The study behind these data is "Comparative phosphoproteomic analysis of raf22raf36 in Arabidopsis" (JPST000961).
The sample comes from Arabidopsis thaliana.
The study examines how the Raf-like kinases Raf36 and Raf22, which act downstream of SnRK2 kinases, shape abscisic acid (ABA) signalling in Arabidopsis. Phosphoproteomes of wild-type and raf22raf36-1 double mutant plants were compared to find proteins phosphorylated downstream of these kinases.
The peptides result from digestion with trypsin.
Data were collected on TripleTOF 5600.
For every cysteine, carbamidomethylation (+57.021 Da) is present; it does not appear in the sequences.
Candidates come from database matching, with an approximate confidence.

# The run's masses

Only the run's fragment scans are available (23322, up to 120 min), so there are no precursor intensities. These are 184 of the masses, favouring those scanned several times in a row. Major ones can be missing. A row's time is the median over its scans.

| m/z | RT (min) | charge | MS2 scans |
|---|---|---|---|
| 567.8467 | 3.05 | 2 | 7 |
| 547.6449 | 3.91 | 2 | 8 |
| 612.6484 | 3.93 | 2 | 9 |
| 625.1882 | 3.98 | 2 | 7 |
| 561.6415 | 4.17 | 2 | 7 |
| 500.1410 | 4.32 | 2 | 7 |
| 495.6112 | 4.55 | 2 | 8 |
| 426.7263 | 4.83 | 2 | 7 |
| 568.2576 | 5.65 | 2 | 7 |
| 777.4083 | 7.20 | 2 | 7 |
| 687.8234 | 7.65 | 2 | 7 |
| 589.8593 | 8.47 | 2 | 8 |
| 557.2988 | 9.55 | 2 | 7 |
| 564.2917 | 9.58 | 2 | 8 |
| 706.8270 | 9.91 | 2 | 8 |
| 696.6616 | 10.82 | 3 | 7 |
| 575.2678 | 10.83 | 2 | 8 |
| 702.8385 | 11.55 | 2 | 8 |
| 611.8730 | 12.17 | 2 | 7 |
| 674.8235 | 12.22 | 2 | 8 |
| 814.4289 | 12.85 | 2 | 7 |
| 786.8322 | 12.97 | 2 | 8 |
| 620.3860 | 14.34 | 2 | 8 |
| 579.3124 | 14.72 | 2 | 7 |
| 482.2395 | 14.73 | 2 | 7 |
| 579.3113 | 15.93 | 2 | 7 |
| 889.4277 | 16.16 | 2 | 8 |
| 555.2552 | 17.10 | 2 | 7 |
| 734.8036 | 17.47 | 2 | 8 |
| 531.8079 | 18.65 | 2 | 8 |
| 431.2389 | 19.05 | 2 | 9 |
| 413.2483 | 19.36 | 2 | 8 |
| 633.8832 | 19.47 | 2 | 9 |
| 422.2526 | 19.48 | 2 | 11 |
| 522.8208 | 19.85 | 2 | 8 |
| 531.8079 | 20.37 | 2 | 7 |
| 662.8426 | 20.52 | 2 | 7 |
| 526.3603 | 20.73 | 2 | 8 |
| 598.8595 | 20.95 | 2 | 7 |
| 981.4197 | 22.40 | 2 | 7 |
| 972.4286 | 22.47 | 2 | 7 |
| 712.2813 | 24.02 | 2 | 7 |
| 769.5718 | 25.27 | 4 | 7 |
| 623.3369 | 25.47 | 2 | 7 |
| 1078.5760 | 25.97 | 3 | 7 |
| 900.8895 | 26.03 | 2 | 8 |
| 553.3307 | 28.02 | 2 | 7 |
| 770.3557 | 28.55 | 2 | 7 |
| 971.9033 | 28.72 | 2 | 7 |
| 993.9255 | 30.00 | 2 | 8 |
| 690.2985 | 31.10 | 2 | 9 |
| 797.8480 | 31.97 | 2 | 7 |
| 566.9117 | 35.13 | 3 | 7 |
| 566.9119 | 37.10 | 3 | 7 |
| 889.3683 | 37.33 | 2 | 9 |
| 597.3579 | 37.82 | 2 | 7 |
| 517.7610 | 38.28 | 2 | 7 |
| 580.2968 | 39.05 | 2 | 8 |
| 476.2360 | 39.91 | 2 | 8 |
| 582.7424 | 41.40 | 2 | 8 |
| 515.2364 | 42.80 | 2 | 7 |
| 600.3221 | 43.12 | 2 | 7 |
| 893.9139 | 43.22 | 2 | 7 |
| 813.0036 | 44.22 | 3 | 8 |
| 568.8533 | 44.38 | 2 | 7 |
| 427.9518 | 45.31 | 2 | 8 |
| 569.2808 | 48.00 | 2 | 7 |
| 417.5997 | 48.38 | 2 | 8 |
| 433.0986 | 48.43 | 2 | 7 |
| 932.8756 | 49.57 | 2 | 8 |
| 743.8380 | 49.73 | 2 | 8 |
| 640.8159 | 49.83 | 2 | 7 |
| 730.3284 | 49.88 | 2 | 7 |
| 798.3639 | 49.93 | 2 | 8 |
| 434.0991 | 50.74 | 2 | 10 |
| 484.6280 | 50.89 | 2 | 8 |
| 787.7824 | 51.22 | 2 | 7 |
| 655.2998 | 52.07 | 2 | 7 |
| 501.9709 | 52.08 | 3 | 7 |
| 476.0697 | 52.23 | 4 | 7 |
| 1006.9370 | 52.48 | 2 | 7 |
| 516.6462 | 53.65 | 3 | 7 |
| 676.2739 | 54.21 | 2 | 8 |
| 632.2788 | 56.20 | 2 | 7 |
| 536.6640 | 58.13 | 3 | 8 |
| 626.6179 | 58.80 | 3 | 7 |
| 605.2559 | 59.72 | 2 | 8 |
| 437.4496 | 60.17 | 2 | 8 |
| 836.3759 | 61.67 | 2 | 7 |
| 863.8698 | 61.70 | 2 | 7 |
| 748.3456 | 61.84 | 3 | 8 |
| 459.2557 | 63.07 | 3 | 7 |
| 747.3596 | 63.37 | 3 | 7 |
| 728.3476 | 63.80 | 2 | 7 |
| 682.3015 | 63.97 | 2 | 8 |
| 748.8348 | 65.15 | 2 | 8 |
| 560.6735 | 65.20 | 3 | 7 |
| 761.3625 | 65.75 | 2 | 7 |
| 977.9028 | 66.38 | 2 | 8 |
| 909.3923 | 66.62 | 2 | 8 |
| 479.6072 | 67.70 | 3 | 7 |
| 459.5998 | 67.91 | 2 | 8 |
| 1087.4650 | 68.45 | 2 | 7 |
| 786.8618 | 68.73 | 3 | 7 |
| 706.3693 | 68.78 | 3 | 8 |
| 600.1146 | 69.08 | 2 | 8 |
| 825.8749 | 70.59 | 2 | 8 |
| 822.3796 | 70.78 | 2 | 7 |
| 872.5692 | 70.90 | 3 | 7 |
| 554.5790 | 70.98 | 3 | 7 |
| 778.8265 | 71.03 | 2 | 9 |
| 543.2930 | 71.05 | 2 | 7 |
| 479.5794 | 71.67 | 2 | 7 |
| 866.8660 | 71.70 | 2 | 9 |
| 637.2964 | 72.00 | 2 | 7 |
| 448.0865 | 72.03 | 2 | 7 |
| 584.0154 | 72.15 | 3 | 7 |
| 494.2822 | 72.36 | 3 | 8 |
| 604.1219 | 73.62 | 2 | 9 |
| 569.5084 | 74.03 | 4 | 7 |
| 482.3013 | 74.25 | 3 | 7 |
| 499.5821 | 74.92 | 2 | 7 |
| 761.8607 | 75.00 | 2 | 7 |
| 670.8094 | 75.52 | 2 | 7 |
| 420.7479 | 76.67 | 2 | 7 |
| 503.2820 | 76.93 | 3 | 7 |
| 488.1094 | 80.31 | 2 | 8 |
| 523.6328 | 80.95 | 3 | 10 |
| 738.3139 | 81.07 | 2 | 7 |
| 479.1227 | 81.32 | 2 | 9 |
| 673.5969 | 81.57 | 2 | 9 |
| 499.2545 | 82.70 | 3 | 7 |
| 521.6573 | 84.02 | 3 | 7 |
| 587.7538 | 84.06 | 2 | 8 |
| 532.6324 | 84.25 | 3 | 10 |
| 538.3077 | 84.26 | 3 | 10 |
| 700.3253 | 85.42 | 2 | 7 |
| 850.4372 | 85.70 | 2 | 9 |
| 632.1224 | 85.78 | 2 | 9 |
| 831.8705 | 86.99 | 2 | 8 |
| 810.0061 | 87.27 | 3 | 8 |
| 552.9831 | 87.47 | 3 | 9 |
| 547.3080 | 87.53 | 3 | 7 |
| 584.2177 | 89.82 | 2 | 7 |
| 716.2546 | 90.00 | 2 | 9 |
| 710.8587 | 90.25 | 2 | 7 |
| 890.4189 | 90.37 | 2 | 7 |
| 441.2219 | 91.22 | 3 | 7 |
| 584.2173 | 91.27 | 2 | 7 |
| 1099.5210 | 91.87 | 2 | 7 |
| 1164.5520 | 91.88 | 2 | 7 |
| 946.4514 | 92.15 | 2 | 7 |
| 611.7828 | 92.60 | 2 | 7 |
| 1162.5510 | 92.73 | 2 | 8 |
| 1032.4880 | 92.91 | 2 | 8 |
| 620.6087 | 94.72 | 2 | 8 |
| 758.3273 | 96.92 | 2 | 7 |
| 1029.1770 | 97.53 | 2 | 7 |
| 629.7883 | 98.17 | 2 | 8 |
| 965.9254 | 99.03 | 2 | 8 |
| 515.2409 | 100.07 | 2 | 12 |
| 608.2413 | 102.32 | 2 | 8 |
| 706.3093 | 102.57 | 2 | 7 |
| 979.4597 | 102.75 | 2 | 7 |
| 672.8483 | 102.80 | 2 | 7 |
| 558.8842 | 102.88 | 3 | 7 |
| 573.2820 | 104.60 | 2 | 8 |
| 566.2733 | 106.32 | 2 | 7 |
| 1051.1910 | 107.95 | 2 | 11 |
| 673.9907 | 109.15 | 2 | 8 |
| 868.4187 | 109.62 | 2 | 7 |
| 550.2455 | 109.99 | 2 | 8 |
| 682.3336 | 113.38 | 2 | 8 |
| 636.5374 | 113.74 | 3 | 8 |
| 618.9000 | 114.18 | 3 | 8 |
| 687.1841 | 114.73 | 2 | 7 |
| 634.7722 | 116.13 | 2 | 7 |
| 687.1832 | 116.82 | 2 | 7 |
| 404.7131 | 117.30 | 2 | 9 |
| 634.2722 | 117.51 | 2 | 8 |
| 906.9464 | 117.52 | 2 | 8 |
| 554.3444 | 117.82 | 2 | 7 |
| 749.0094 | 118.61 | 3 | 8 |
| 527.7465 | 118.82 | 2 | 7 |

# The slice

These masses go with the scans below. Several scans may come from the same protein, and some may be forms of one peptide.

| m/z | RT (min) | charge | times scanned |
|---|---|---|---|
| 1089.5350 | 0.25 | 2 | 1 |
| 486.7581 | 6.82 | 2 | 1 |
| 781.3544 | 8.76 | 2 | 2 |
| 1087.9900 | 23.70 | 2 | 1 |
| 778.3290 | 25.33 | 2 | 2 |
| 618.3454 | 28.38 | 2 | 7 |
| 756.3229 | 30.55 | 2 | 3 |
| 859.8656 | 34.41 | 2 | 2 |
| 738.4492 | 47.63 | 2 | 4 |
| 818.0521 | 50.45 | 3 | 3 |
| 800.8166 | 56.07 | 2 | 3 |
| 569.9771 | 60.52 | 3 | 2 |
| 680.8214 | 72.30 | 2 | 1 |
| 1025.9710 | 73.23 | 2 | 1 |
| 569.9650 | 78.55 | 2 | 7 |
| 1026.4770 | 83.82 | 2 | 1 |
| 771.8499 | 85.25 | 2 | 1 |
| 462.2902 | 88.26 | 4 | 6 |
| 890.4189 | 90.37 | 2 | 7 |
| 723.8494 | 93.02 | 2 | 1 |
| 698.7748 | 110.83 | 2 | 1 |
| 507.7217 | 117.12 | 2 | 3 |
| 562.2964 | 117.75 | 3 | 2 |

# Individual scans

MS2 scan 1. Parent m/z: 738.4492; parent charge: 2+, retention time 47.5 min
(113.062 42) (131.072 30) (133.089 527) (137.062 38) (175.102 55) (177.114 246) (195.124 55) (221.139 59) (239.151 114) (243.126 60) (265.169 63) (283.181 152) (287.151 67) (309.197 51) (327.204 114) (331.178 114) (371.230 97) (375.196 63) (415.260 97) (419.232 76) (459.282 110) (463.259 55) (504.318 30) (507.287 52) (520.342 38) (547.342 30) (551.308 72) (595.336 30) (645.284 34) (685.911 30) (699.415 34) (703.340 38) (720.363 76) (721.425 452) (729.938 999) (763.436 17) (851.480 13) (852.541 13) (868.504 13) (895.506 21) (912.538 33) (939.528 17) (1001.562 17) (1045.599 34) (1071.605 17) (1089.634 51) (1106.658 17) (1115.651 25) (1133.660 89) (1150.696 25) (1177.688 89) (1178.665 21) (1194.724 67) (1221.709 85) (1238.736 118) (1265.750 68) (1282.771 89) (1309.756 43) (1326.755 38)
Top hit: unknown

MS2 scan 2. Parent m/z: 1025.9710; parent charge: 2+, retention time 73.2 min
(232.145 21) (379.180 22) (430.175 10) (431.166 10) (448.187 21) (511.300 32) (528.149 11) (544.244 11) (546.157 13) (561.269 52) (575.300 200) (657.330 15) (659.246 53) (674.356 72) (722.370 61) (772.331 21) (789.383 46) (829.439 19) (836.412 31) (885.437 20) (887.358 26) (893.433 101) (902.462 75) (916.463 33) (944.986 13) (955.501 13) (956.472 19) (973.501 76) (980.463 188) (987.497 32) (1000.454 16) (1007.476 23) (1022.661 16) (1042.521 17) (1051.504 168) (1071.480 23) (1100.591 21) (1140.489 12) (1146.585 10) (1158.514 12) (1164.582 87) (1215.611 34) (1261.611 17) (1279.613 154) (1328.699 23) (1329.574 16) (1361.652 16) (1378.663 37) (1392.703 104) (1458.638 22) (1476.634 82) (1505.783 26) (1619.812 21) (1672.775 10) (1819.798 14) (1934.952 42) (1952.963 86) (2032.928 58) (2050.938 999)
Top hit: S[+79.9663]YTNLLDLASGNFPVM[+15.9949]GR (confidence 85%); SYT[+79.9663]NLLDLASGNFPVM[+15.9949]GR (confidence 15%)
Positional isomers that this scan does not fully resolve.
Source protein: Probable alpha,alpha-trehalose-phosphate synthase [UDP-forming] 7 (TPS7, Q9LMI0)
Assigned peaks for the first candidate: 2050.94 is p; 575.30 is y5; 980.46 is y9; 1051.50 is y10; 1279.61 is y12; 1392.70 is y13; 893.43 is y8; 1164.58 is y11; 1476.63 is b13; 973.50 is b9-H3PO4; 902.46 is b8-H3PO4; 674.36 is b6-H3PO4; 722.37 is y6; 659.25 is b5; 561.27 is b5-H3PO4; 789.38 is b7-H3PO4; 1378.66 is b13-H3PO4; 1215.61 is y12-CH4SO; 916.46 is y9-CH4SO; 511.30 is y5-CH4SO; 836.41 is y7; 1505.78 is y14; 887.36 is b7; 1328.70 is y13-CH4SO; 1071.48 is b9; 1458.64 is b13-H2O; 379.18 is y3; 1100.59 is y11-CH4SO; 1619.81 is y15; 232.15 is y2; 772.33 is b6; 448.19 is b4-H3PO4; 829.44 is y8-CH4SO; 1261.61 is y12-H2O; 1329.57 is b12; 1000.45 is b8; 1819.80 is b16; 546.16 is b4; 1140.49 is b10-H2O; 1158.51 is b10; 528.15 is b4-H2O; 1672.78 is b15; 1146.59 is y11-H2O

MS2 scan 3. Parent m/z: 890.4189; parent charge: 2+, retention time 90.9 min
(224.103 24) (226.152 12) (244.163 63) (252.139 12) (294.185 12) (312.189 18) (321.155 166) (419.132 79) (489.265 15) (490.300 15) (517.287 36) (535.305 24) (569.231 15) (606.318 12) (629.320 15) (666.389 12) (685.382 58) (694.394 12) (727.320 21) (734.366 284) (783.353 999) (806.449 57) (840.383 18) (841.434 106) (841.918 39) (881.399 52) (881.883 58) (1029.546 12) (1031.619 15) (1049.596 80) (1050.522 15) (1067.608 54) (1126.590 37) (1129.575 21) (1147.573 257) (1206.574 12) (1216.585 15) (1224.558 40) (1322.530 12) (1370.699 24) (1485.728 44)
Top hit: LTPPGS[+79.9663]PPILSASGT[+79.9663]PK (confidence 65%); LTPPGS[+79.9663]PPILSAS[+79.9663]GTPK (confidence 20%); LTPPGS[+79.9663]PPILS[+79.9663]ASGTPK (confidence 15%)
Positional isomers that this scan does not fully resolve.
Source protein: Uncharacterized protein At4g15545 (At4g15545, Q93W28)
Assigned peaks for the first candidate: 783.35 is y15²⁺; 734.37 is y15-H3PO4²⁺; 1147.57 is y11; 841.43 is p-H3PO4²⁺; 1049.60 is y11-H3PO4; 419.13 is int(PPGS[+79.9663]); 244.16 is y2; 1129.58 is y11-H2O; 312.19 is b3; 840.38 is y8; 1050.52 is y10; 569.23 is y5; 629.32 is y7-H3PO4; 1216.59 is y12-H3PO4; 226.15 is y2-H2O

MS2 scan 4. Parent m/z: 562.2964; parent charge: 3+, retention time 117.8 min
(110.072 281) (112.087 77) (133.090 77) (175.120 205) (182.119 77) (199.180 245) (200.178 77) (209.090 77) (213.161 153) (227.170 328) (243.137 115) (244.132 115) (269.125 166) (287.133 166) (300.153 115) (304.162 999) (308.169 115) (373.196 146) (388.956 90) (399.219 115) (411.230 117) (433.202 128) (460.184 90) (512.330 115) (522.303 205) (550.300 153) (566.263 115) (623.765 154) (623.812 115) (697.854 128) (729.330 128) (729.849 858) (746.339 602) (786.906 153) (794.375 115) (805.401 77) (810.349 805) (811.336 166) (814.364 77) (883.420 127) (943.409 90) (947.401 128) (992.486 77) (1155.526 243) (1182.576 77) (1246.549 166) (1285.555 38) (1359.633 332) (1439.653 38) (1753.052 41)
Top hit: ILVIEGLHPM[+15.9949]FDER (confidence 99%)
Source protein: Phosphoribulokinase, chloroplastic (At1g32060, P25697)
Assigned peaks: 304.16 is y2; 729.85 is y12²⁺; 810.35 is y6; 1359.63 is y11; 110.07 is H immonium; 199.18 is a2; 175.12 is y1; 287.13 is y2-NH3; 1246.55 is y10; 213.16 is int(LV); 697.85 is y12-CH4SO²⁺; 947.40 is y7; 300.15 is int(IEG); 308.17 is int(GLH); 566.26 is y4; 112.09 is R-NH3 immonium

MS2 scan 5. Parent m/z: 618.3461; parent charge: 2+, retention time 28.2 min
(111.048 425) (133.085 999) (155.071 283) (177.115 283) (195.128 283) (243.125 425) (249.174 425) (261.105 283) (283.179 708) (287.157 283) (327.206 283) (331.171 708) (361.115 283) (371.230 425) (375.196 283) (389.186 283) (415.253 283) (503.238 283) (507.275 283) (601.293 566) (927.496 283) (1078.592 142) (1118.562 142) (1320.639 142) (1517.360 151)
Top hit: unidentified

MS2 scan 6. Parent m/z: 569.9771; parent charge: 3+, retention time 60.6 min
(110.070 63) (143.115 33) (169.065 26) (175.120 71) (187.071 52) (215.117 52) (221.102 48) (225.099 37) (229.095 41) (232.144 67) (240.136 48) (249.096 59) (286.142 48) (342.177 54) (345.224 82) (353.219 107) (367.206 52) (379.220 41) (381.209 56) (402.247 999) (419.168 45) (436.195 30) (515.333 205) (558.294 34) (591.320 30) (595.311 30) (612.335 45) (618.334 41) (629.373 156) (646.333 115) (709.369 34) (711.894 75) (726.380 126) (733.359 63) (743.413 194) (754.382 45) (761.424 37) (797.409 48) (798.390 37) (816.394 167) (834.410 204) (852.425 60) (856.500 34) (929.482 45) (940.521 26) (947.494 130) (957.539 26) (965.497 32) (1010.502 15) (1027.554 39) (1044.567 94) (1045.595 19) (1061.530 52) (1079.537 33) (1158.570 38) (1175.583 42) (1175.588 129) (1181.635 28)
Top hit: EGVIQHSTINNLGIGR (confidence 99%)
Source protein: 2-Cys peroxiredoxin BAS1, chloroplastic (BAS1, Q96291) (or a close relative)
Assigned peaks: 402.25 is y4; 515.33 is y5; 834.41 is b8-H2O; 743.41 is y7; 629.37 is y6; 947.49 is b9-H2O; 726.38 is y7-NH3; 646.33 is b6-H2O; 1044.57 is y10; 345.22 is y3; 711.89 is y13²⁺; 175.12 is y1; 232.14 is y2; 733.36 is b7-H2O; 110.07 is H immonium; 852.43 is b8; 381.21 is b4-H2O; 342.18 is int(INN); 1061.53 is b10-H2O; 187.07 is b2; 215.12 is y2-NH3; 286.14 is b3; 612.34 is y6-NH3; 1175.58 is b11-H2O; 229.10 is int(NN); 1027.55 is y10-NH3; 225.10 is int(HS); 761.42 is y14²⁺; 856.50 is y8; 1079.54 is b10; 965.50 is b9; 591.32 is y11²⁺; 1181.64 is y11; 940.52 is y9-NH3; 957.54 is y9

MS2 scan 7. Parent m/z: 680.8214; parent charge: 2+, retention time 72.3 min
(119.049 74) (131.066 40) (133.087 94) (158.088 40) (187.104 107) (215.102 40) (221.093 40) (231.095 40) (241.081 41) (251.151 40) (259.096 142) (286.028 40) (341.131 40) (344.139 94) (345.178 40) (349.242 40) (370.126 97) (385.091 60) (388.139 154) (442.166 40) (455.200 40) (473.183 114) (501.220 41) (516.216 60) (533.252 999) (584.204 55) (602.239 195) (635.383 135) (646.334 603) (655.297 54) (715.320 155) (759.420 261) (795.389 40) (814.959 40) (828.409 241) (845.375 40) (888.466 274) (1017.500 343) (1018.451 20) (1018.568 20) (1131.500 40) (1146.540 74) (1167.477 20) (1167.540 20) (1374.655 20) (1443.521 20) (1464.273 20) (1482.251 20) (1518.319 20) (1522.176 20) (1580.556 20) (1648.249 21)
Top hit: DVEEEIIPTCR (confidence 99%)
Source protein: Probable aldo-keto reductase 4 (At1g60710, Q93ZN2)
Assigned peaks: 533.25 is y4; 646.33 is y5; 1017.50 is y8; 888.47 is y7; 759.42 is y6; 828.41 is b7; 602.24 is b5; 715.32 is b6; 473.18 is b4; 187.10 is a2; 344.14 is b3; 1146.54 is y9; 516.22 is y4-NH3; 501.22 is int(EEEI); 215.10 is b2

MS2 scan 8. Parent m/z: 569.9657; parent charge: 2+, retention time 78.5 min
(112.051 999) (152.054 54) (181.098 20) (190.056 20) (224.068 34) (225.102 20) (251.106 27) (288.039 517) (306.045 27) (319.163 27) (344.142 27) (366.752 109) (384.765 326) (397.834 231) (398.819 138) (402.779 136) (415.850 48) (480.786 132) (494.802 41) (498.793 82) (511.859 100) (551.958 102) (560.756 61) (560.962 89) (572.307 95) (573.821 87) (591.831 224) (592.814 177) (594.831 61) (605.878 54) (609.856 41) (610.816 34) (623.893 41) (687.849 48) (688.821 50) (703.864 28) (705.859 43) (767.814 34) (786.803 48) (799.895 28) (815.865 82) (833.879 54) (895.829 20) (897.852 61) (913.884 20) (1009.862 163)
Top hit: unknown

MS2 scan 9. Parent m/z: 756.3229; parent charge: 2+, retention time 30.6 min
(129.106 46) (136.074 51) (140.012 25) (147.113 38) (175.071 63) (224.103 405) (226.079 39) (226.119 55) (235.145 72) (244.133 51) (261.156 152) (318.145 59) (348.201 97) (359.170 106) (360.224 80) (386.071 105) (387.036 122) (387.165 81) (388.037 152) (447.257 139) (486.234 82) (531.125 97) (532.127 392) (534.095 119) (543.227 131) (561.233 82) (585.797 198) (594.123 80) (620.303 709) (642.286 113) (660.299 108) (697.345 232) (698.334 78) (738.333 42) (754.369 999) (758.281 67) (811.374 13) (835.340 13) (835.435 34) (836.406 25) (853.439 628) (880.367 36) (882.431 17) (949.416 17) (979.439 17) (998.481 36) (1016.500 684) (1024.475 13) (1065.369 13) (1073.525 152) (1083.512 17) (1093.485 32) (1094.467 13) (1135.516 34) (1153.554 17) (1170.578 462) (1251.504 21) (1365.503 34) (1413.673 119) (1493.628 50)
Top hit: SSS[+79.9663]PGYVGSYSVNK (confidence 99%)
Source protein: RRM domain-containing protein (C24_LOCUS11950, A0A5S9XA36)
Assigned peaks: 754.37 is y7; 620.30 is y12-H3PO4²⁺; 1016.50 is y9; 853.44 is y8; 1170.58 is y11; 697.35 is y6; 585.80 is y11²⁺; 261.16 is y2; 1073.53 is y10; 447.26 is y4; 660.30 is b7-H3PO4; 561.23 is b6-H3PO4; 360.22 is y3; 758.28 is b7; 175.07 is b2; 318.15 is int(PGY); 244.13 is y2-NH3; 136.07 is Y immonium; 147.11 is y1; 998.48 is y9-H2O; 835.44 is y8-H2O; 836.41 is y8-NH3; 1251.50 is b12; 1153.55 is y11-NH3

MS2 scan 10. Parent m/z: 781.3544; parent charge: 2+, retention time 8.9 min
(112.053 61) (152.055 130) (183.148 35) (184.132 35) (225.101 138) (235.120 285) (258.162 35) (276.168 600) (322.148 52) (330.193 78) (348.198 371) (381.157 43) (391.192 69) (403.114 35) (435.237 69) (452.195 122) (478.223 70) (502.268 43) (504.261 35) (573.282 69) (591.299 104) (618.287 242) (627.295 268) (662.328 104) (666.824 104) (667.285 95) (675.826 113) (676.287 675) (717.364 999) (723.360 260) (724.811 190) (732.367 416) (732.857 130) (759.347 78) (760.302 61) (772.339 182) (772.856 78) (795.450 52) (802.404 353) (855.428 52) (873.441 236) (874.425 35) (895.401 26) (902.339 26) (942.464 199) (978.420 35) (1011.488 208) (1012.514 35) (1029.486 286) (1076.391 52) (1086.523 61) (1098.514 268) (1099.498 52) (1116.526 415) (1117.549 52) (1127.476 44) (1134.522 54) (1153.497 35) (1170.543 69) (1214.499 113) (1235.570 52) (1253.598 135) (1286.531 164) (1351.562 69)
Top hit: IPHSSS[+79.9663]APNLSDTR (confidence 85%); IPHSS[+79.9663]SAPNLSDTR (confidence 10%)
Positional isomers that this scan does not fully resolve.
Source protein: RING-type E3 ubiquitin transferase (AT9943_LOCUS14288, A0A7G2EW26)
Assigned peaks for the first candidate: 676.29 is y12²⁺; 276.17 is y2; 732.37 is p-H3PO4²⁺; 1116.53 is y11-H3PO4; 348.20 is b3; 802.40 is y7; 1029.49 is y10-H3PO4; 235.12 is int(PH); 627.30 is y12-H3PO4²⁺; 873.44 is y8; 942.46 is y9-H3PO4; 724.81 is y13²⁺; 772.34 is p-H2O²⁺; 1286.53 is b12; 1253.60 is y12-H3PO4; 1214.50 is y11; 675.83 is y13-H3PO4²⁺; 591.30 is y5; 662.33 is b7-H3PO4; 667.29 is y12-H2O²⁺; 330.19 is b3-H2O; 772.86 is p-NH3²⁺; 478.22 is y4; 391.19 is y3; 435.24 is b4; 1351.56 is y12; 760.30 is b7; 855.43 is y8-H2O; 322.15 is int(PHS); 1127.48 is y10; 183.15 is a2; 504.26 is b5-H2O; 1153.50 is b11-H2O

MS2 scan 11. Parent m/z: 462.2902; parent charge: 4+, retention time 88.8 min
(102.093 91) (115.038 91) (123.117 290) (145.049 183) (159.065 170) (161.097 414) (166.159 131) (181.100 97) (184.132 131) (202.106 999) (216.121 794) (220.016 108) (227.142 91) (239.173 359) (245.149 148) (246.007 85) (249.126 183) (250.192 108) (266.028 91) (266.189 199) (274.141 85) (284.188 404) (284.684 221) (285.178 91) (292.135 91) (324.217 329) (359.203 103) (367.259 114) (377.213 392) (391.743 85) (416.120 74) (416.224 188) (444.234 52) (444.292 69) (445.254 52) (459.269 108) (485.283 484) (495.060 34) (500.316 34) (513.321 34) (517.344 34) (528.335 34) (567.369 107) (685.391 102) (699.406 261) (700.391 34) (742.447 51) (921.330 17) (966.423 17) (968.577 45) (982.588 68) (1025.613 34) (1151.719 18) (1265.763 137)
Top hit: not identified

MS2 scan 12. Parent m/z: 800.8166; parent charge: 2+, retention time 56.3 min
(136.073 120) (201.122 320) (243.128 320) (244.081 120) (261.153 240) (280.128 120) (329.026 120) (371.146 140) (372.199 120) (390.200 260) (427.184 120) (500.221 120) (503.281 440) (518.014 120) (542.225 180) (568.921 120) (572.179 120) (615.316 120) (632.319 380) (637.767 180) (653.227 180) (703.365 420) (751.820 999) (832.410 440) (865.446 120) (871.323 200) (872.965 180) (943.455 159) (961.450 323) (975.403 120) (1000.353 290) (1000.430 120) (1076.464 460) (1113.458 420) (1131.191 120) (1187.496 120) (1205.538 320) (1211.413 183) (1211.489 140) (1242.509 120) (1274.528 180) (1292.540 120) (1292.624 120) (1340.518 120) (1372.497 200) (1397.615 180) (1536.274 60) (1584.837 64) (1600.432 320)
Top hit: DLS[+79.9663]EDEEAEIENK (confidence 99%)
Source protein: M phase phosphoprotein 10 (MPP10, Q9FJY5)
Assigned peaks: 751.82 is p-H3PO4²⁺; 1076.46 is y9; 503.28 is y4; 832.41 is y7; 703.37 is y6; 1113.46 is b10-H3PO4; 632.32 is y5; 961.45 is y8; 201.12 is a2; 1205.54 is y10; 390.20 is y3; 261.15 is y2; 871.32 is b8-H3PO4; 1372.50 is y11; 1211.41 is b10; 637.77 is y11-H3PO4²⁺; 1274.53 is y11-H3PO4; 943.46 is y8-H2O; 427.18 is b4-H3PO4; 1187.50 is y10-H2O; 1242.51 is b11-H3PO4

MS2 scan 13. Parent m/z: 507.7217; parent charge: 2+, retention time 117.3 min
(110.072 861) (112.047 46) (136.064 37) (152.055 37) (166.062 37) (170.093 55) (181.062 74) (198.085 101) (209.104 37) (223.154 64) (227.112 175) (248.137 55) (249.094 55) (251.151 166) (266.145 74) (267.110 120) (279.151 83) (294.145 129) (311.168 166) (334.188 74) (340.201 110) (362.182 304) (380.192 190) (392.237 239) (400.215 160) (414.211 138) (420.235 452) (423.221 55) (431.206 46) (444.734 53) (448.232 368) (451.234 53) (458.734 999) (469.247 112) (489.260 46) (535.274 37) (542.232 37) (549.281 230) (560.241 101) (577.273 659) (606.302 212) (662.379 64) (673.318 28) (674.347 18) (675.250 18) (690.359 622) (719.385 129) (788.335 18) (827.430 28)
Top hit: S[+79.9663]QLHELHA (confidence 99%)
Source protein: Probable aquaporin PIP2-6 (PIP2-6, Q9ZV07)
Assigned peaks: 458.73 is p-H3PO4²⁺; 110.07 is H immonium; 577.27 is b5-H3PO4; 690.36 is b6-H3PO4; 448.23 is b4-H3PO4; 362.18 is int(LHE-H2O); 606.30 is y5; 380.19 is int(LHE); 227.11 is y2; 251.15 is int(LH); 311.17 is b3-H3PO4; 414.21 is b7-H3PO4²⁺; 719.39 is y6; 267.11 is int(HE); 469.25 is y4; 340.20 is y3; 198.09 is b2-H3PO4; 223.15 is int(LH-CO); 451.23 is y4-H2O; 209.10 is y2-H2O; 827.43 is b7-H3PO4; 675.25 is b5; 788.34 is b6

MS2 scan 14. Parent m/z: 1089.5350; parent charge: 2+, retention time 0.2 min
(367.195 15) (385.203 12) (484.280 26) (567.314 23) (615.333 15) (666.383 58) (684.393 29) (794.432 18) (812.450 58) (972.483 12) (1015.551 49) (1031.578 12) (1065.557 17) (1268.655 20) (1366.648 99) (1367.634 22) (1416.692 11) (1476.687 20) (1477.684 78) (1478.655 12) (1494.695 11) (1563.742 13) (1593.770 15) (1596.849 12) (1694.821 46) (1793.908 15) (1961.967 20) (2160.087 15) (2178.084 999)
Top hit: SPTVVTVQPSS[+79.9663]PRFPISTPT (confidence 75%); SPTVVTVQPS[+79.9663]SPRFPISTPT (confidence 15%)
Positional isomers that this scan does not fully resolve.
Source protein: hypothetical protein (AT9943_LOCUS960, A0A7G2DQ29)
Assigned peaks for the first candidate: 2178.08 is p; 1366.65 is y12; 1477.68 is y13-NH3; 812.45 is b8; 666.38 is b7-H2O; 1015.55 is y9; 1694.82 is y15; 684.39 is b7; 484.28 is b5; 567.31 is b6-H2O; 1268.66 is y12-H3PO4; 1476.69 is y13-H2O; 1961.97 is b18; 794.43 is b8-H2O; 1065.56 is b11-H3PO4; 367.20 is b4-H2O; 615.33 is y6; 1793.91 is y16; 1593.77 is y14; 1563.74 is b14; 385.20 is b4; 972.48 is b18-H2O²⁺; 1596.85 is y15-H3PO4; 1494.70 is y13; 1416.69 is b13

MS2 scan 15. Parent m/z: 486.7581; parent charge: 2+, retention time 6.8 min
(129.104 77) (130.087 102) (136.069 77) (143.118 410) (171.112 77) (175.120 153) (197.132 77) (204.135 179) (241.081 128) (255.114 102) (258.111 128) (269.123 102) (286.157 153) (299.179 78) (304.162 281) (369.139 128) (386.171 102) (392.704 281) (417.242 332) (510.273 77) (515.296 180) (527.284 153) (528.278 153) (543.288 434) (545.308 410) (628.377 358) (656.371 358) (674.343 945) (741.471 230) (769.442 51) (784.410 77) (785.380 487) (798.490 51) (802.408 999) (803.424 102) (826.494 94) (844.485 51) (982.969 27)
Top hit: GIQEQLER (confidence 99%)
Source protein: ATP synthase subunit alpha, chloroplastic (atpA, P56757)
Assigned peaks: 802.41 is y6; 674.34 is y5; 785.38 is y6-NH3; 143.12 is a2; 545.31 is y4; 417.24 is y3; 304.16 is y2; 392.70 is y6-H2O²⁺; 175.12 is y1; 286.16 is y2-H2O; 527.28 is y4-H2O; 528.28 is y4-NH3; 258.11 is int(QE); 171.11 is b2; 784.41 is y6-H2O

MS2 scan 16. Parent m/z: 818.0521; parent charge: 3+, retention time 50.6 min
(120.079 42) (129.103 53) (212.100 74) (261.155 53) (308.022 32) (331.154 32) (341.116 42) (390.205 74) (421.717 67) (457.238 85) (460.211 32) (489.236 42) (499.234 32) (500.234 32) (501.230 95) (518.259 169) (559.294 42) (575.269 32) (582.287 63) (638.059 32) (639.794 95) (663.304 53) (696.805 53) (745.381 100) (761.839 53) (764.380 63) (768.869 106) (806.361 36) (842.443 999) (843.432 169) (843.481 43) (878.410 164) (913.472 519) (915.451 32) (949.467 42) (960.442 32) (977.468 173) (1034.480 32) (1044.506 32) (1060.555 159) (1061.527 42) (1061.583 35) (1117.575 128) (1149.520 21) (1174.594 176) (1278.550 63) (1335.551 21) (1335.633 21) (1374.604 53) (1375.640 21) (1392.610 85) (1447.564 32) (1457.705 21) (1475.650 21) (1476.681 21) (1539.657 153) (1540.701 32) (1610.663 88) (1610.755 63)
Top hit: KYGQDATNVGDEGGFAPNIQENK (confidence 99%)
Source protein: Bifunctional enolase 2/transcriptional activator (ENO2, P25696)
Assigned peaks: 842.44 is y7; 913.47 is y8; 1174.59 is y11; 977.47 is b9; 518.26 is y4; 878.41 is b8; 1060.56 is y9; 1539.66 is b15; 1117.58 is y10; 745.38 is y6; 501.23 is y4-NH3; 639.79 is b12²⁺; 457.24 is y8²⁺; 1392.61 is b14; 390.21 is y3; 421.72 is y7²⁺; 582.29 is int(PNIQE); 1278.55 is b12; 129.10 is y1-H2O; 261.16 is y2; 663.30 is b6; 696.81 is b14²⁺; 761.84 is b15-NH3²⁺; 1374.60 is b14-H2O; 120.08 is F immonium; 489.24 is b9²⁺; 559.29 is y10²⁺; 460.21 is b4-NH3; 575.27 is b11²⁺; 960.44 is b9-NH3; 1034.48 is b10; 1149.52 is b11; 1475.65 is y14

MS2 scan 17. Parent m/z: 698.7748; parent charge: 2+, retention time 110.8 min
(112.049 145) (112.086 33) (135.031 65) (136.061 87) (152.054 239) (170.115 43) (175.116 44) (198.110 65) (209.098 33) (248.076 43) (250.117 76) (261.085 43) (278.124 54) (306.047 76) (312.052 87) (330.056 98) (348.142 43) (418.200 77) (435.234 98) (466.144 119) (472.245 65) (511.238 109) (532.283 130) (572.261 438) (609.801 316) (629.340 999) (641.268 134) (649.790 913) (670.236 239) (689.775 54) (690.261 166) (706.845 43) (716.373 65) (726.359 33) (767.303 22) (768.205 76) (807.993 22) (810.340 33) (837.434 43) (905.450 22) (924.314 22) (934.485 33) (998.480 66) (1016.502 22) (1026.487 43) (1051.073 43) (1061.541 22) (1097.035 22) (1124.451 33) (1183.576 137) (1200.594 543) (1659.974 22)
Top hit: NYS[+79.9663]RS[+79.9663]PPPYR (confidence 90%)
Source protein: Serine/arginine-rich splicing factor RSZ22A (RSZ22A, Q9SJA6)
Assigned peaks: 629.34 is y5; 649.79 is p-H3PO4²⁺; 670.24 is b5-H3PO4; 690.26 is p-NH3²⁺; 532.28 is y4; 511.24 is y8-H3PO4²⁺; 435.23 is y3; 418.20 is y3-NH3; 250.12 is a2; 768.21 is b5; 689.78 is p-H2O²⁺; 175.12 is y1; 261.09 is b2-NH3; 112.09 is R-NH3 immonium; 1124.45 is b9-H3PO4

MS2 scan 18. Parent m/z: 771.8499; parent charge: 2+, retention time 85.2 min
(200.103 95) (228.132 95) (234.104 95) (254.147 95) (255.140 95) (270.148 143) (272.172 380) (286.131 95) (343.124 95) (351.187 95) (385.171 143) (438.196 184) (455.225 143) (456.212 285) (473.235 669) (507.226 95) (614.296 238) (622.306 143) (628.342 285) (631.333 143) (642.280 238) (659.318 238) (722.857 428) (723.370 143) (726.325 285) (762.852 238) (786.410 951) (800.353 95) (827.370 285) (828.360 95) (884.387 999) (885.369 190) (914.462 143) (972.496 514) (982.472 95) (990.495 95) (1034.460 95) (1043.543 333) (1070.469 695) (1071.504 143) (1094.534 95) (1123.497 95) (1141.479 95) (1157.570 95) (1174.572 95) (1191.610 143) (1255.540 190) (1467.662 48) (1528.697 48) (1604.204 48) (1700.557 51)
Top hit: SSLNAWGTSSLS[+79.9663]PR (confidence 95%)
Source protein: Protein MODIFIER OF SNC1 1 (MOS1, Q9SB63)
Assigned peaks: 884.39 is y8; 786.41 is y8-H3PO4; 1070.47 is y9; 473.24 is b5; 972.50 is y9-H3PO4; 722.86 is p-H3PO4²⁺; 272.17 is y2; 1043.54 is y10-H3PO4; 456.21 is b5-NH3; 628.34 is y6-H3PO4; 726.33 is y6; 827.37 is y7; 642.28 is b6-NH3; 659.32 is b6; 762.85 is p-H2O²⁺; 1255.54 is y11; 270.15 is b3-H2O; 385.17 is b4-NH3; 455.23 is b5-H2O; 255.14 is y2-NH3; 800.35 is b8-NH3; 1123.50 is y10-H2O; 1157.57 is y11-H3PO4

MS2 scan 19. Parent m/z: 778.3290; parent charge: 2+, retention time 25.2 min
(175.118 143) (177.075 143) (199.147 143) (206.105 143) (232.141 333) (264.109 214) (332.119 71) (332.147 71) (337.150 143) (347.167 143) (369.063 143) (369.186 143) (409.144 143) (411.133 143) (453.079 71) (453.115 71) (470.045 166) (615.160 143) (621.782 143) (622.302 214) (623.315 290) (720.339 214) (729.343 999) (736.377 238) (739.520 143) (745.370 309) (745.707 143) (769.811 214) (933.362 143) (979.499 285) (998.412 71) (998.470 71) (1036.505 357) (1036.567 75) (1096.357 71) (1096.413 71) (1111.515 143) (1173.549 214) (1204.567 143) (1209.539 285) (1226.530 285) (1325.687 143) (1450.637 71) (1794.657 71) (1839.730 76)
Top hit: S[+79.9663]QSHGNELYLDGR (confidence 80%); SQS[+79.9663]HGNELYLDGR (confidence 20%)
Positional isomers that this scan does not fully resolve.
Source protein: Outer arm dynein light chain 1 protein (AN1_LOCUS17133, A0A654FLL7)
Assigned peaks for the first candidate: 729.34 is p-H3PO4²⁺; 1036.51 is y9; 232.14 is y2; 623.32 is y5; 979.50 is y8; 1226.53 is b11-H3PO4; 769.81 is p-NH3²⁺; 1173.55 is y10; 175.12 is y1; 347.17 is y3; 933.36 is b8; 1111.52 is b10-H3PO4; 1096.41 is b9

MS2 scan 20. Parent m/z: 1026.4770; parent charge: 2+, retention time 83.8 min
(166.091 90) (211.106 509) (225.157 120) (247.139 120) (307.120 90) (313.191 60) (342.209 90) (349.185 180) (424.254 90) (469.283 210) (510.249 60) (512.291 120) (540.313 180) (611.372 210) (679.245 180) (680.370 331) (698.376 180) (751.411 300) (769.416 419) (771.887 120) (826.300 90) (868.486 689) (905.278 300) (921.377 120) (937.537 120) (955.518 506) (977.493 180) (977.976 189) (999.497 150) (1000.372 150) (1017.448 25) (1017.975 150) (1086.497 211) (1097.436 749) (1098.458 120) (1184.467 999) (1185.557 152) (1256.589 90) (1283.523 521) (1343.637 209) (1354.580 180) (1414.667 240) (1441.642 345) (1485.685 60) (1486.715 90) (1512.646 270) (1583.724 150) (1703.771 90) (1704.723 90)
Top hit: VAVAGAAASAVSPSSFS[+79.9663]YSSR (confidence 50%); VAVAGAAASAVSPSSFSYSS[+79.9663]R (confidence 20%); VAVAGAAASAVSPSSFSYS[+79.9663]SR (confidence 20%)
Positional isomers that this scan does not fully resolve.
Source protein: Translation initiation factor eIF2B subunit delta (At5g38640, A0A654G655)
Assigned peaks for the first candidate: 1184.47 is y10; 1097.44 is y9; 868.49 is b11; 1283.52 is y11; 955.52 is b12; 769.42 is b10; 680.37 is b9-H2O; 751.41 is b10-H2O; 1512.65 is y14; 1414.67 is y14-H3PO4; 1086.50 is y10-H3PO4; 469.28 is b6; 1343.64 is y13-H3PO4; 349.19 is y3; 540.31 is b7; 679.25 is y5; 698.38 is b9; 977.49 is p-H3PO4²⁺; 1354.58 is y12; 1185.56 is y11-H3PO4; 1017.98 is p-NH3²⁺; 1000.37 is y8; 826.30 is y6; 1256.59 is y12-H3PO4; 1703.77 is b18; 1485.69 is y15-H3PO4

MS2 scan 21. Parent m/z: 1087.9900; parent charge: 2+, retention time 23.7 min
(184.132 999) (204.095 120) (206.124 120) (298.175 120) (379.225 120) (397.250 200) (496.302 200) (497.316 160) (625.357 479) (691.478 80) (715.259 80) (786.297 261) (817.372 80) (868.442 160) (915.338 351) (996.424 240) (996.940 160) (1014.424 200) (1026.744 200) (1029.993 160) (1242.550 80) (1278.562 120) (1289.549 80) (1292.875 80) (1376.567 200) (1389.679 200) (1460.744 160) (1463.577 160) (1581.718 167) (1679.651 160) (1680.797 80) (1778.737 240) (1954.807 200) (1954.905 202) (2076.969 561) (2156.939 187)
Top hit: VPTVVESSSSSTVEASNS[+79.9663]AEK (confidence 65%); VPTVVESSSSSTVEAS[+79.9663]NSAEK (confidence 30%)
Positional isomers that this scan does not fully resolve.
Source protein: DEAD-box ATP-dependent RNA helicase 38 (RH38, Q93ZG7)
Assigned peaks for the first candidate: 625.36 is b6; 915.34 is y8; 786.30 is y7; 1778.74 is y17; 397.25 is b4; 1014.42 is y9; 1376.57 is y13; 1389.68 is b14; 1581.72 is y16-H3PO4; 868.44 is b9-H2O; 1463.58 is y14; 1679.65 is y16; 298.18 is b3; 1278.56 is y13-H3PO4; 715.26 is y6; 817.37 is y8-H3PO4; 1289.55 is y12

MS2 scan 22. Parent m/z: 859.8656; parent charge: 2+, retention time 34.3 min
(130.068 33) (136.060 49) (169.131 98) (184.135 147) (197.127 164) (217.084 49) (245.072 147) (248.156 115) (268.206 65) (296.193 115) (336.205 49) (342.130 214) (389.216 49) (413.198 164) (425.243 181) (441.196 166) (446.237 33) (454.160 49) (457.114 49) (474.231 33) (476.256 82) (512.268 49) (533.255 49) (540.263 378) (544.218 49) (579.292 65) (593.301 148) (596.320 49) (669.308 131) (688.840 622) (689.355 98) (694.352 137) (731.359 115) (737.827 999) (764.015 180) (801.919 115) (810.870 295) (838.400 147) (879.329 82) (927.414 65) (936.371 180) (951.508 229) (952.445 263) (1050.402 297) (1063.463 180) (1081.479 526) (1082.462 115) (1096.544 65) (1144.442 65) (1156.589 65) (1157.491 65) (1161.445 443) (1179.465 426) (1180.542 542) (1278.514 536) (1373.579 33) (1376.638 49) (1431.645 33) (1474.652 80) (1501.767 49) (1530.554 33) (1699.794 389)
Top hit: DEPVVENGSTFS[+79.9663]ETK (confidence 65%); DEPVVENGSTFSET[+79.9663]K (confidence 20%); anything else (confidence 15%)
Positional isomers that this scan does not fully resolve.
Source protein: Acyl-CoA-binding domain-containing protein 4 (ACBP4, Q9MA55)
Assigned peaks for the first candidate: 737.83 is y13²⁺; 688.84 is y13-H3PO4²⁺; 1180.54 is y11-H3PO4; 1278.51 is y11; 1081.48 is y10-H3PO4; 1161.45 is y10-H2O; 1179.47 is y10; 540.26 is b5; 1050.40 is y9; 810.87 is p-H3PO4²⁺; 952.45 is y9-H3PO4; 342.13 is b3; 936.37 is y8; 441.20 is b4; 197.13 is int(PV); 593.30 is y5-H3PO4; 245.07 is b2; 838.40 is y8-H3PO4; 694.35 is y6-H3PO4; 669.31 is b6; 248.16 is y2; 1474.65 is y13; 927.41 is b9; 1157.49 is b11-H2O; 217.08 is a2; 512.27 is a5; 1373.58 is b13-H3PO4

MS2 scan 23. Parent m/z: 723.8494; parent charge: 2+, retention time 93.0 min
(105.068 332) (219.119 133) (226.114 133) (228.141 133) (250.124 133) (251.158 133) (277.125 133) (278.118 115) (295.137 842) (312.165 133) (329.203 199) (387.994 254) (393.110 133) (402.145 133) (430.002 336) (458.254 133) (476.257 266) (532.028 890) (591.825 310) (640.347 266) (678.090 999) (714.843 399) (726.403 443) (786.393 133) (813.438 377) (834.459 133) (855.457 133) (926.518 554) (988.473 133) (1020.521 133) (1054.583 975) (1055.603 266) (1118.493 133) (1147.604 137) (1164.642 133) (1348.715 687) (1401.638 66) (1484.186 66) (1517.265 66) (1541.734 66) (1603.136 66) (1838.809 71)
Top hit: S[+79.9663]PQQLSHLFPGR (confidence 99%)
Source protein: Protein MEI2-like 1 (ML1, Q8W4I9)
Assigned peaks: 1054.58 is y9; 295.14 is b3-H3PO4; 926.52 is y8; 726.40 is y6; 714.84 is p-H2O²⁺; 813.44 is y7; 591.83 is y10²⁺; 476.26 is y4; 640.35 is y11²⁺; 312.17 is y3-NH3; 393.11 is b3; 1020.52 is b9-H3PO4; 1118.49 is b9; 1164.64 is y10-H2O

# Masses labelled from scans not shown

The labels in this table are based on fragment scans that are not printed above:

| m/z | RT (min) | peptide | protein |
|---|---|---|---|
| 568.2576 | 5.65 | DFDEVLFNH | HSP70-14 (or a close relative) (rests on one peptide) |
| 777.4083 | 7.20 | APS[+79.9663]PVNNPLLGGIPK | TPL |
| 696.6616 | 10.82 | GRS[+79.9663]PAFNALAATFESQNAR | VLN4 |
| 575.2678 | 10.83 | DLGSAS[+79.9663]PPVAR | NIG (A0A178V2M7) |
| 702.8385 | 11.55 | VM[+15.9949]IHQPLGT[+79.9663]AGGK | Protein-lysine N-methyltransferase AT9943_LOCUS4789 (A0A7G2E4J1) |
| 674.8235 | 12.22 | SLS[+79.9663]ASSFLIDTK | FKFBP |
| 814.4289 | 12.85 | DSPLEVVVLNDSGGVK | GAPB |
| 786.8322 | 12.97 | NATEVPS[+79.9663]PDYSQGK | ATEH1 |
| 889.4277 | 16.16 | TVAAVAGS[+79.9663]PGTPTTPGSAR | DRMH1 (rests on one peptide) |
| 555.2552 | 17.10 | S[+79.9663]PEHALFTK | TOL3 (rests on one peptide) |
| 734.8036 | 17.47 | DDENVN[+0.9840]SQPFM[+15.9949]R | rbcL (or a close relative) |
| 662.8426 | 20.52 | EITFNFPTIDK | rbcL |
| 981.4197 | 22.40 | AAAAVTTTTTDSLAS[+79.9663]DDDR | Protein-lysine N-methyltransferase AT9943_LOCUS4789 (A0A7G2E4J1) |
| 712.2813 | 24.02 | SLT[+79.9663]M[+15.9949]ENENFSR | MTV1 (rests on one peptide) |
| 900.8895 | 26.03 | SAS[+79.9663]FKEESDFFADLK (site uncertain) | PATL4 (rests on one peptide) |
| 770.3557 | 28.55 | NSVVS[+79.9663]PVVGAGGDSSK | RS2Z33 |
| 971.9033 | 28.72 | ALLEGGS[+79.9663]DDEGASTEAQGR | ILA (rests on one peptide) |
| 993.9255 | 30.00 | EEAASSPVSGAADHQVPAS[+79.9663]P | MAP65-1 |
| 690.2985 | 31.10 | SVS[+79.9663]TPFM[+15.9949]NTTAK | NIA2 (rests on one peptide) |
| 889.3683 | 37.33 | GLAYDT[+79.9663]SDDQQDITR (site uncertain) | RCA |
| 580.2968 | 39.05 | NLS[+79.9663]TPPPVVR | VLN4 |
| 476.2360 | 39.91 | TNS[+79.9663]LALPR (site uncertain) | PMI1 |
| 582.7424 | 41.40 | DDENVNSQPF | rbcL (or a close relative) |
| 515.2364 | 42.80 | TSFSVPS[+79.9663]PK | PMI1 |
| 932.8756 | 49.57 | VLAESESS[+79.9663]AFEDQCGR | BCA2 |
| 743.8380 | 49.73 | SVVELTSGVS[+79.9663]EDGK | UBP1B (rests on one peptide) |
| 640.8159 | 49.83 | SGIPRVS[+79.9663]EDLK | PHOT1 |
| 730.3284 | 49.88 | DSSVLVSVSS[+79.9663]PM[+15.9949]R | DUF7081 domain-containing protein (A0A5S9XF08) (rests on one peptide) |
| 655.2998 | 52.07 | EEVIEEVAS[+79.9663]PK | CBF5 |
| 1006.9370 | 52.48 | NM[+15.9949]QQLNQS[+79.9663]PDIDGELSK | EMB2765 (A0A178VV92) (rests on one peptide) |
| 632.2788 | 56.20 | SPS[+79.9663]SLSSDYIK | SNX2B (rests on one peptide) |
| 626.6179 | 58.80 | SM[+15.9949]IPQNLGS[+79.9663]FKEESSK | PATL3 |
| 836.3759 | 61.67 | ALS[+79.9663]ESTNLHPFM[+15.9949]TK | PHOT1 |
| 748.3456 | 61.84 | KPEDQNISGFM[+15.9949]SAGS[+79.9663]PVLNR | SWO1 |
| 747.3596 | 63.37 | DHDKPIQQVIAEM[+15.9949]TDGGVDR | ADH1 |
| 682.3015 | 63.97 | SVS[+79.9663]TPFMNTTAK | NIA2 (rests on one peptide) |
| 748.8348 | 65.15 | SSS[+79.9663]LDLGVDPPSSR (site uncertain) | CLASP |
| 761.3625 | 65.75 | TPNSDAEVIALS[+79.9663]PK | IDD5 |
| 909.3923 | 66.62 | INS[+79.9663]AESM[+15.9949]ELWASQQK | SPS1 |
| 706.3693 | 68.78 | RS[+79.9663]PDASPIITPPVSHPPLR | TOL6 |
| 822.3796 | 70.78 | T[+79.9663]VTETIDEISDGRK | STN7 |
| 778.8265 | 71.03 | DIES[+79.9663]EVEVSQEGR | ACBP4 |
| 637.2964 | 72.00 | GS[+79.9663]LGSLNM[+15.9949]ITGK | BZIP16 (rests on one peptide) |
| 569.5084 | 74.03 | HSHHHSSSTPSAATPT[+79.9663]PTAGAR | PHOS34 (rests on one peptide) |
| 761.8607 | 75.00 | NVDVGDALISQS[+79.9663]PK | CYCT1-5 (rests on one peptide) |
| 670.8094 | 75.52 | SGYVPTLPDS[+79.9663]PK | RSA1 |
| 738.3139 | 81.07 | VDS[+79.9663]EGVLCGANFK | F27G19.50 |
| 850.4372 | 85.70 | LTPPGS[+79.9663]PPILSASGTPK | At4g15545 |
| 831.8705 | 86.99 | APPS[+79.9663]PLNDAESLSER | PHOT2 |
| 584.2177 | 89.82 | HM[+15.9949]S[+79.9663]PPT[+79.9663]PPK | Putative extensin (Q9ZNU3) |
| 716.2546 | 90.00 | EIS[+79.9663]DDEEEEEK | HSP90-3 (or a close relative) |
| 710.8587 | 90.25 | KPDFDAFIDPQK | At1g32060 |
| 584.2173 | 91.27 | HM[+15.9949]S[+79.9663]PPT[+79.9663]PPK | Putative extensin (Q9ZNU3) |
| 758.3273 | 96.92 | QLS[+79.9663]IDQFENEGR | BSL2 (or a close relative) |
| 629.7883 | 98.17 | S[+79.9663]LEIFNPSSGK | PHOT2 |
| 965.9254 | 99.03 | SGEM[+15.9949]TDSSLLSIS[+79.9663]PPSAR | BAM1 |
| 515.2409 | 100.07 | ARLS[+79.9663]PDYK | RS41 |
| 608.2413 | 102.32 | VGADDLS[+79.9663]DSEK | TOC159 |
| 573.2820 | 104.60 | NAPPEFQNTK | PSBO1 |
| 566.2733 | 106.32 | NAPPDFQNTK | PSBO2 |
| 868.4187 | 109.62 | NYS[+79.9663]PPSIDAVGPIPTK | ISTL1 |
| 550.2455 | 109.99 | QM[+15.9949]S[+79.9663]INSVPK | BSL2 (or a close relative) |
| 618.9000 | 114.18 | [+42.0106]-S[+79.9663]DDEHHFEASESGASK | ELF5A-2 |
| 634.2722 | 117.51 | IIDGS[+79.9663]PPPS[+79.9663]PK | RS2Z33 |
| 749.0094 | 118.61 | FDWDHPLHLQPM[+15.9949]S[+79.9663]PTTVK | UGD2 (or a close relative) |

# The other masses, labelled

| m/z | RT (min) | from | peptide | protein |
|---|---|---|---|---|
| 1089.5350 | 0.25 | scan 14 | SPTVVTVQPSS[+79.9663]PRFPISTPT (site uncertain) | hypothetical protein (A0A7G2DQ29) |
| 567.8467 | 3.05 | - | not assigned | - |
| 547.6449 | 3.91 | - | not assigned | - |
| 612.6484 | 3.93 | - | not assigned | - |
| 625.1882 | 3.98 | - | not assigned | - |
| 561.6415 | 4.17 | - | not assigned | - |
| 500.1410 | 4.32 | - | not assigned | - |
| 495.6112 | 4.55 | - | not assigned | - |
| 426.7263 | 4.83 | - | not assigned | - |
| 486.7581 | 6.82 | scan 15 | GIQEQLER | atpA |
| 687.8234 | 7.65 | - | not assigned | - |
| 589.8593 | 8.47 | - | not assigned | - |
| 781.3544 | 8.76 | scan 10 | IPHSSS[+79.9663]APNLSDTR (site uncertain) | RING-type E3 ubiquitin transferase (A0A7G2EW26) |
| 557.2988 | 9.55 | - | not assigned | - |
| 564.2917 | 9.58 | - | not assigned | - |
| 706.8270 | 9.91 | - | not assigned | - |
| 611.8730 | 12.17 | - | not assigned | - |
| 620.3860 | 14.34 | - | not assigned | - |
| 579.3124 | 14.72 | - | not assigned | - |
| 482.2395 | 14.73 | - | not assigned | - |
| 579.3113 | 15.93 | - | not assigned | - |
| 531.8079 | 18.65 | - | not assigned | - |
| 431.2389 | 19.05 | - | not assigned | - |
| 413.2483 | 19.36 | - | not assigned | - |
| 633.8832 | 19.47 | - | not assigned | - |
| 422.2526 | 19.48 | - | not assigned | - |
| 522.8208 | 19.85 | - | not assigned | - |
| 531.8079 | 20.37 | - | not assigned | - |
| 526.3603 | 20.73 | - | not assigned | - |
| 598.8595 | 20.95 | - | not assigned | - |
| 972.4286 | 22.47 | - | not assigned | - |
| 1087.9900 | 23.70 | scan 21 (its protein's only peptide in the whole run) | VPTVVESSSSSTVEASNS[+79.9663]AEK (site uncertain) | RH38 (rests on one peptide) |
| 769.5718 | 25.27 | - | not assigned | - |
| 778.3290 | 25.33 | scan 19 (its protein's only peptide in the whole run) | S[+79.9663]QSHGNELYLDGR (site uncertain) | Outer arm dynein light chain 1 protein (A0A654FLL7) (rests on one peptide) |
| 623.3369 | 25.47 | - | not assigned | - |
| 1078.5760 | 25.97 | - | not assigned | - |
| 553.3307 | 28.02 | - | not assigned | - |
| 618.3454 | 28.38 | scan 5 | not assigned | - |
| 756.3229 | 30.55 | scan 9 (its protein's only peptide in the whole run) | SSS[+79.9663]PGYVGSYSVNK | RRM domain-containing protein (A0A5S9XA36) (rests on one peptide) |
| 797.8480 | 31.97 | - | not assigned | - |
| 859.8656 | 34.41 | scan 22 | DEPVVENGSTFS[+79.9663]ETK (site uncertain) | ACBP4 |
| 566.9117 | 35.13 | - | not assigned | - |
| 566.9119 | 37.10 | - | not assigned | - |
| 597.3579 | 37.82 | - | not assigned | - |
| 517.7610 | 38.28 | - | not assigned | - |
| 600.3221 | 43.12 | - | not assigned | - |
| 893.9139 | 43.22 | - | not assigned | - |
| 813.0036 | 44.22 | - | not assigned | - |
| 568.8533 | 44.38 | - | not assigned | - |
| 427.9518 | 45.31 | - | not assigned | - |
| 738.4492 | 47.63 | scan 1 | not assigned | - |
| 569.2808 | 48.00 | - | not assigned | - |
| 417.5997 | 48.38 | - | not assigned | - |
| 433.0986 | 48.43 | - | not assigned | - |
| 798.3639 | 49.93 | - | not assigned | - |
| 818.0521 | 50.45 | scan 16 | KYGQDATNVGDEGGFAPNIQENK | ENO2 |
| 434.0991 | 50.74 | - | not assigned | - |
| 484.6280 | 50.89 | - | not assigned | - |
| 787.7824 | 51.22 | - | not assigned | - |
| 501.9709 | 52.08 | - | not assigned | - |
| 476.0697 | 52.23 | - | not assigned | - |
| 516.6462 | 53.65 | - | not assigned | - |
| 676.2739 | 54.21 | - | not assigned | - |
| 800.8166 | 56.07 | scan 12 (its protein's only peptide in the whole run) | DLS[+79.9663]EDEEAEIENK | MPP10 (rests on one peptide) |
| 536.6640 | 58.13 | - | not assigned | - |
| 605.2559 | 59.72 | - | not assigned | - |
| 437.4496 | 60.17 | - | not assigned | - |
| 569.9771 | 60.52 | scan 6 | EGVIQHSTINNLGIGR | BAS1 (or a close relative) |
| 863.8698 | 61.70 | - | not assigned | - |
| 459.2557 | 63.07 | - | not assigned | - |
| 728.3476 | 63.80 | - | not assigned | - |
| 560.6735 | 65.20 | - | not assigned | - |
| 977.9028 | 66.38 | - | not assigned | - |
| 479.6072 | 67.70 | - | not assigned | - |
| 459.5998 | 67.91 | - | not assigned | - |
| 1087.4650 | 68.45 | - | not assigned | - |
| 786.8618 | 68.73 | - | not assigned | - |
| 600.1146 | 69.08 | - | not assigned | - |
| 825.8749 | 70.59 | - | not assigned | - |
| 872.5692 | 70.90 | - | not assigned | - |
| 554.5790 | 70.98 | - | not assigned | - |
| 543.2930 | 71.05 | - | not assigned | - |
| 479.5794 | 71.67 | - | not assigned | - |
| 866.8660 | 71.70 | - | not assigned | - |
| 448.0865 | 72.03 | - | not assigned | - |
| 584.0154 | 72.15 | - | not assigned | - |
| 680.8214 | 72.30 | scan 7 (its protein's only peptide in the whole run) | DVEEEIIPTCR | At1g60710 (rests on one peptide) |
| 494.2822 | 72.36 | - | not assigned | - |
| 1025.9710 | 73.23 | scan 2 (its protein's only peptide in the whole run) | S[+79.9663]YTNLLDLASGNFPVM[+15.9949]GR (site uncertain) | TPS7 (rests on one peptide) |
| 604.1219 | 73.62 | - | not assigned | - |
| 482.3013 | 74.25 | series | likely a PEG-type polymer or detergent, in a series with steps of C2H4O | - |
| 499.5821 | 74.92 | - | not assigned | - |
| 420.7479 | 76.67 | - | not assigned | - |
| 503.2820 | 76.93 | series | likely a PEG-type polymer or detergent, in a series with steps of C2H4O | - |
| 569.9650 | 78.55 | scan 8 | not assigned | - |
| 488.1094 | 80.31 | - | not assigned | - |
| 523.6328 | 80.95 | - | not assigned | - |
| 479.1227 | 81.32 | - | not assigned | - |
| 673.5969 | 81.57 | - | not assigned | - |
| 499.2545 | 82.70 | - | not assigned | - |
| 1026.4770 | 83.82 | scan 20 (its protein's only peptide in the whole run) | VAVAGAAASAVSPSSFS[+79.9663]YSSR (site uncertain) | Translation initiation factor eIF2B subunit delta (A0A654G655) (rests on one peptide) |
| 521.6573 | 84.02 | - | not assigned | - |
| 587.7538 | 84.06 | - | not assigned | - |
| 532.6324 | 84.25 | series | likely a PEG-type polymer or detergent, in a series with steps of C2H4O | - |
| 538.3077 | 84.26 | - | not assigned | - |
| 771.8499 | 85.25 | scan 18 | SSLNAWGTSSLS[+79.9663]PR | MOS1 |
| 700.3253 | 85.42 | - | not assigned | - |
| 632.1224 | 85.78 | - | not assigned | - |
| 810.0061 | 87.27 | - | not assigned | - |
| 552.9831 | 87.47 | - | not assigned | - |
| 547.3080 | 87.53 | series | likely a PEG-type polymer or detergent, in a series with steps of C2H4O | - |
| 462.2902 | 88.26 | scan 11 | not assigned | - |
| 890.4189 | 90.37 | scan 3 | LTPPGS[+79.9663]PPILSASGT[+79.9663]PK (site uncertain) | At4g15545 |
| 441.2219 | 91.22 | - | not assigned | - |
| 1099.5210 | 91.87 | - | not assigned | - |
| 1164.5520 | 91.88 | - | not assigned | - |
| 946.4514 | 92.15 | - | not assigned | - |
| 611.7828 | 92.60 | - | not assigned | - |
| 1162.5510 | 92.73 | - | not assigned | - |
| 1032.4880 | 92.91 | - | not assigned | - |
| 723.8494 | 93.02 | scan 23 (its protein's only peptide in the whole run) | S[+79.9663]PQQLSHLFPGR | ML1 (rests on one peptide) |
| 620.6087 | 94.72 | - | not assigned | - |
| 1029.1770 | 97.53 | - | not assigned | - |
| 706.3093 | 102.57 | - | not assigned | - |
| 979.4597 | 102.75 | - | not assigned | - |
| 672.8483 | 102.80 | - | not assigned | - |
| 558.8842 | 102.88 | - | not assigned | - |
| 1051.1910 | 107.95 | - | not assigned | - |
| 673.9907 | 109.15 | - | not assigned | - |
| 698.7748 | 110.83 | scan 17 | NYS[+79.9663]RS[+79.9663]PPPYR | RSZ22A |
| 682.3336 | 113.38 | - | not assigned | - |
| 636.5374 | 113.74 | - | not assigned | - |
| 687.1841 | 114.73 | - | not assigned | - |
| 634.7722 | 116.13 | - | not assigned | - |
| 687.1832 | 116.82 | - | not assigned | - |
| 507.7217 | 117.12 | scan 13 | S[+79.9663]QLHELHA | PIP2-6 |
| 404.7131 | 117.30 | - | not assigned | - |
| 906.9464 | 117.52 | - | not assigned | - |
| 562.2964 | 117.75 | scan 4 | ILVIEGLHPM[+15.9949]FDER | At1g32060 |
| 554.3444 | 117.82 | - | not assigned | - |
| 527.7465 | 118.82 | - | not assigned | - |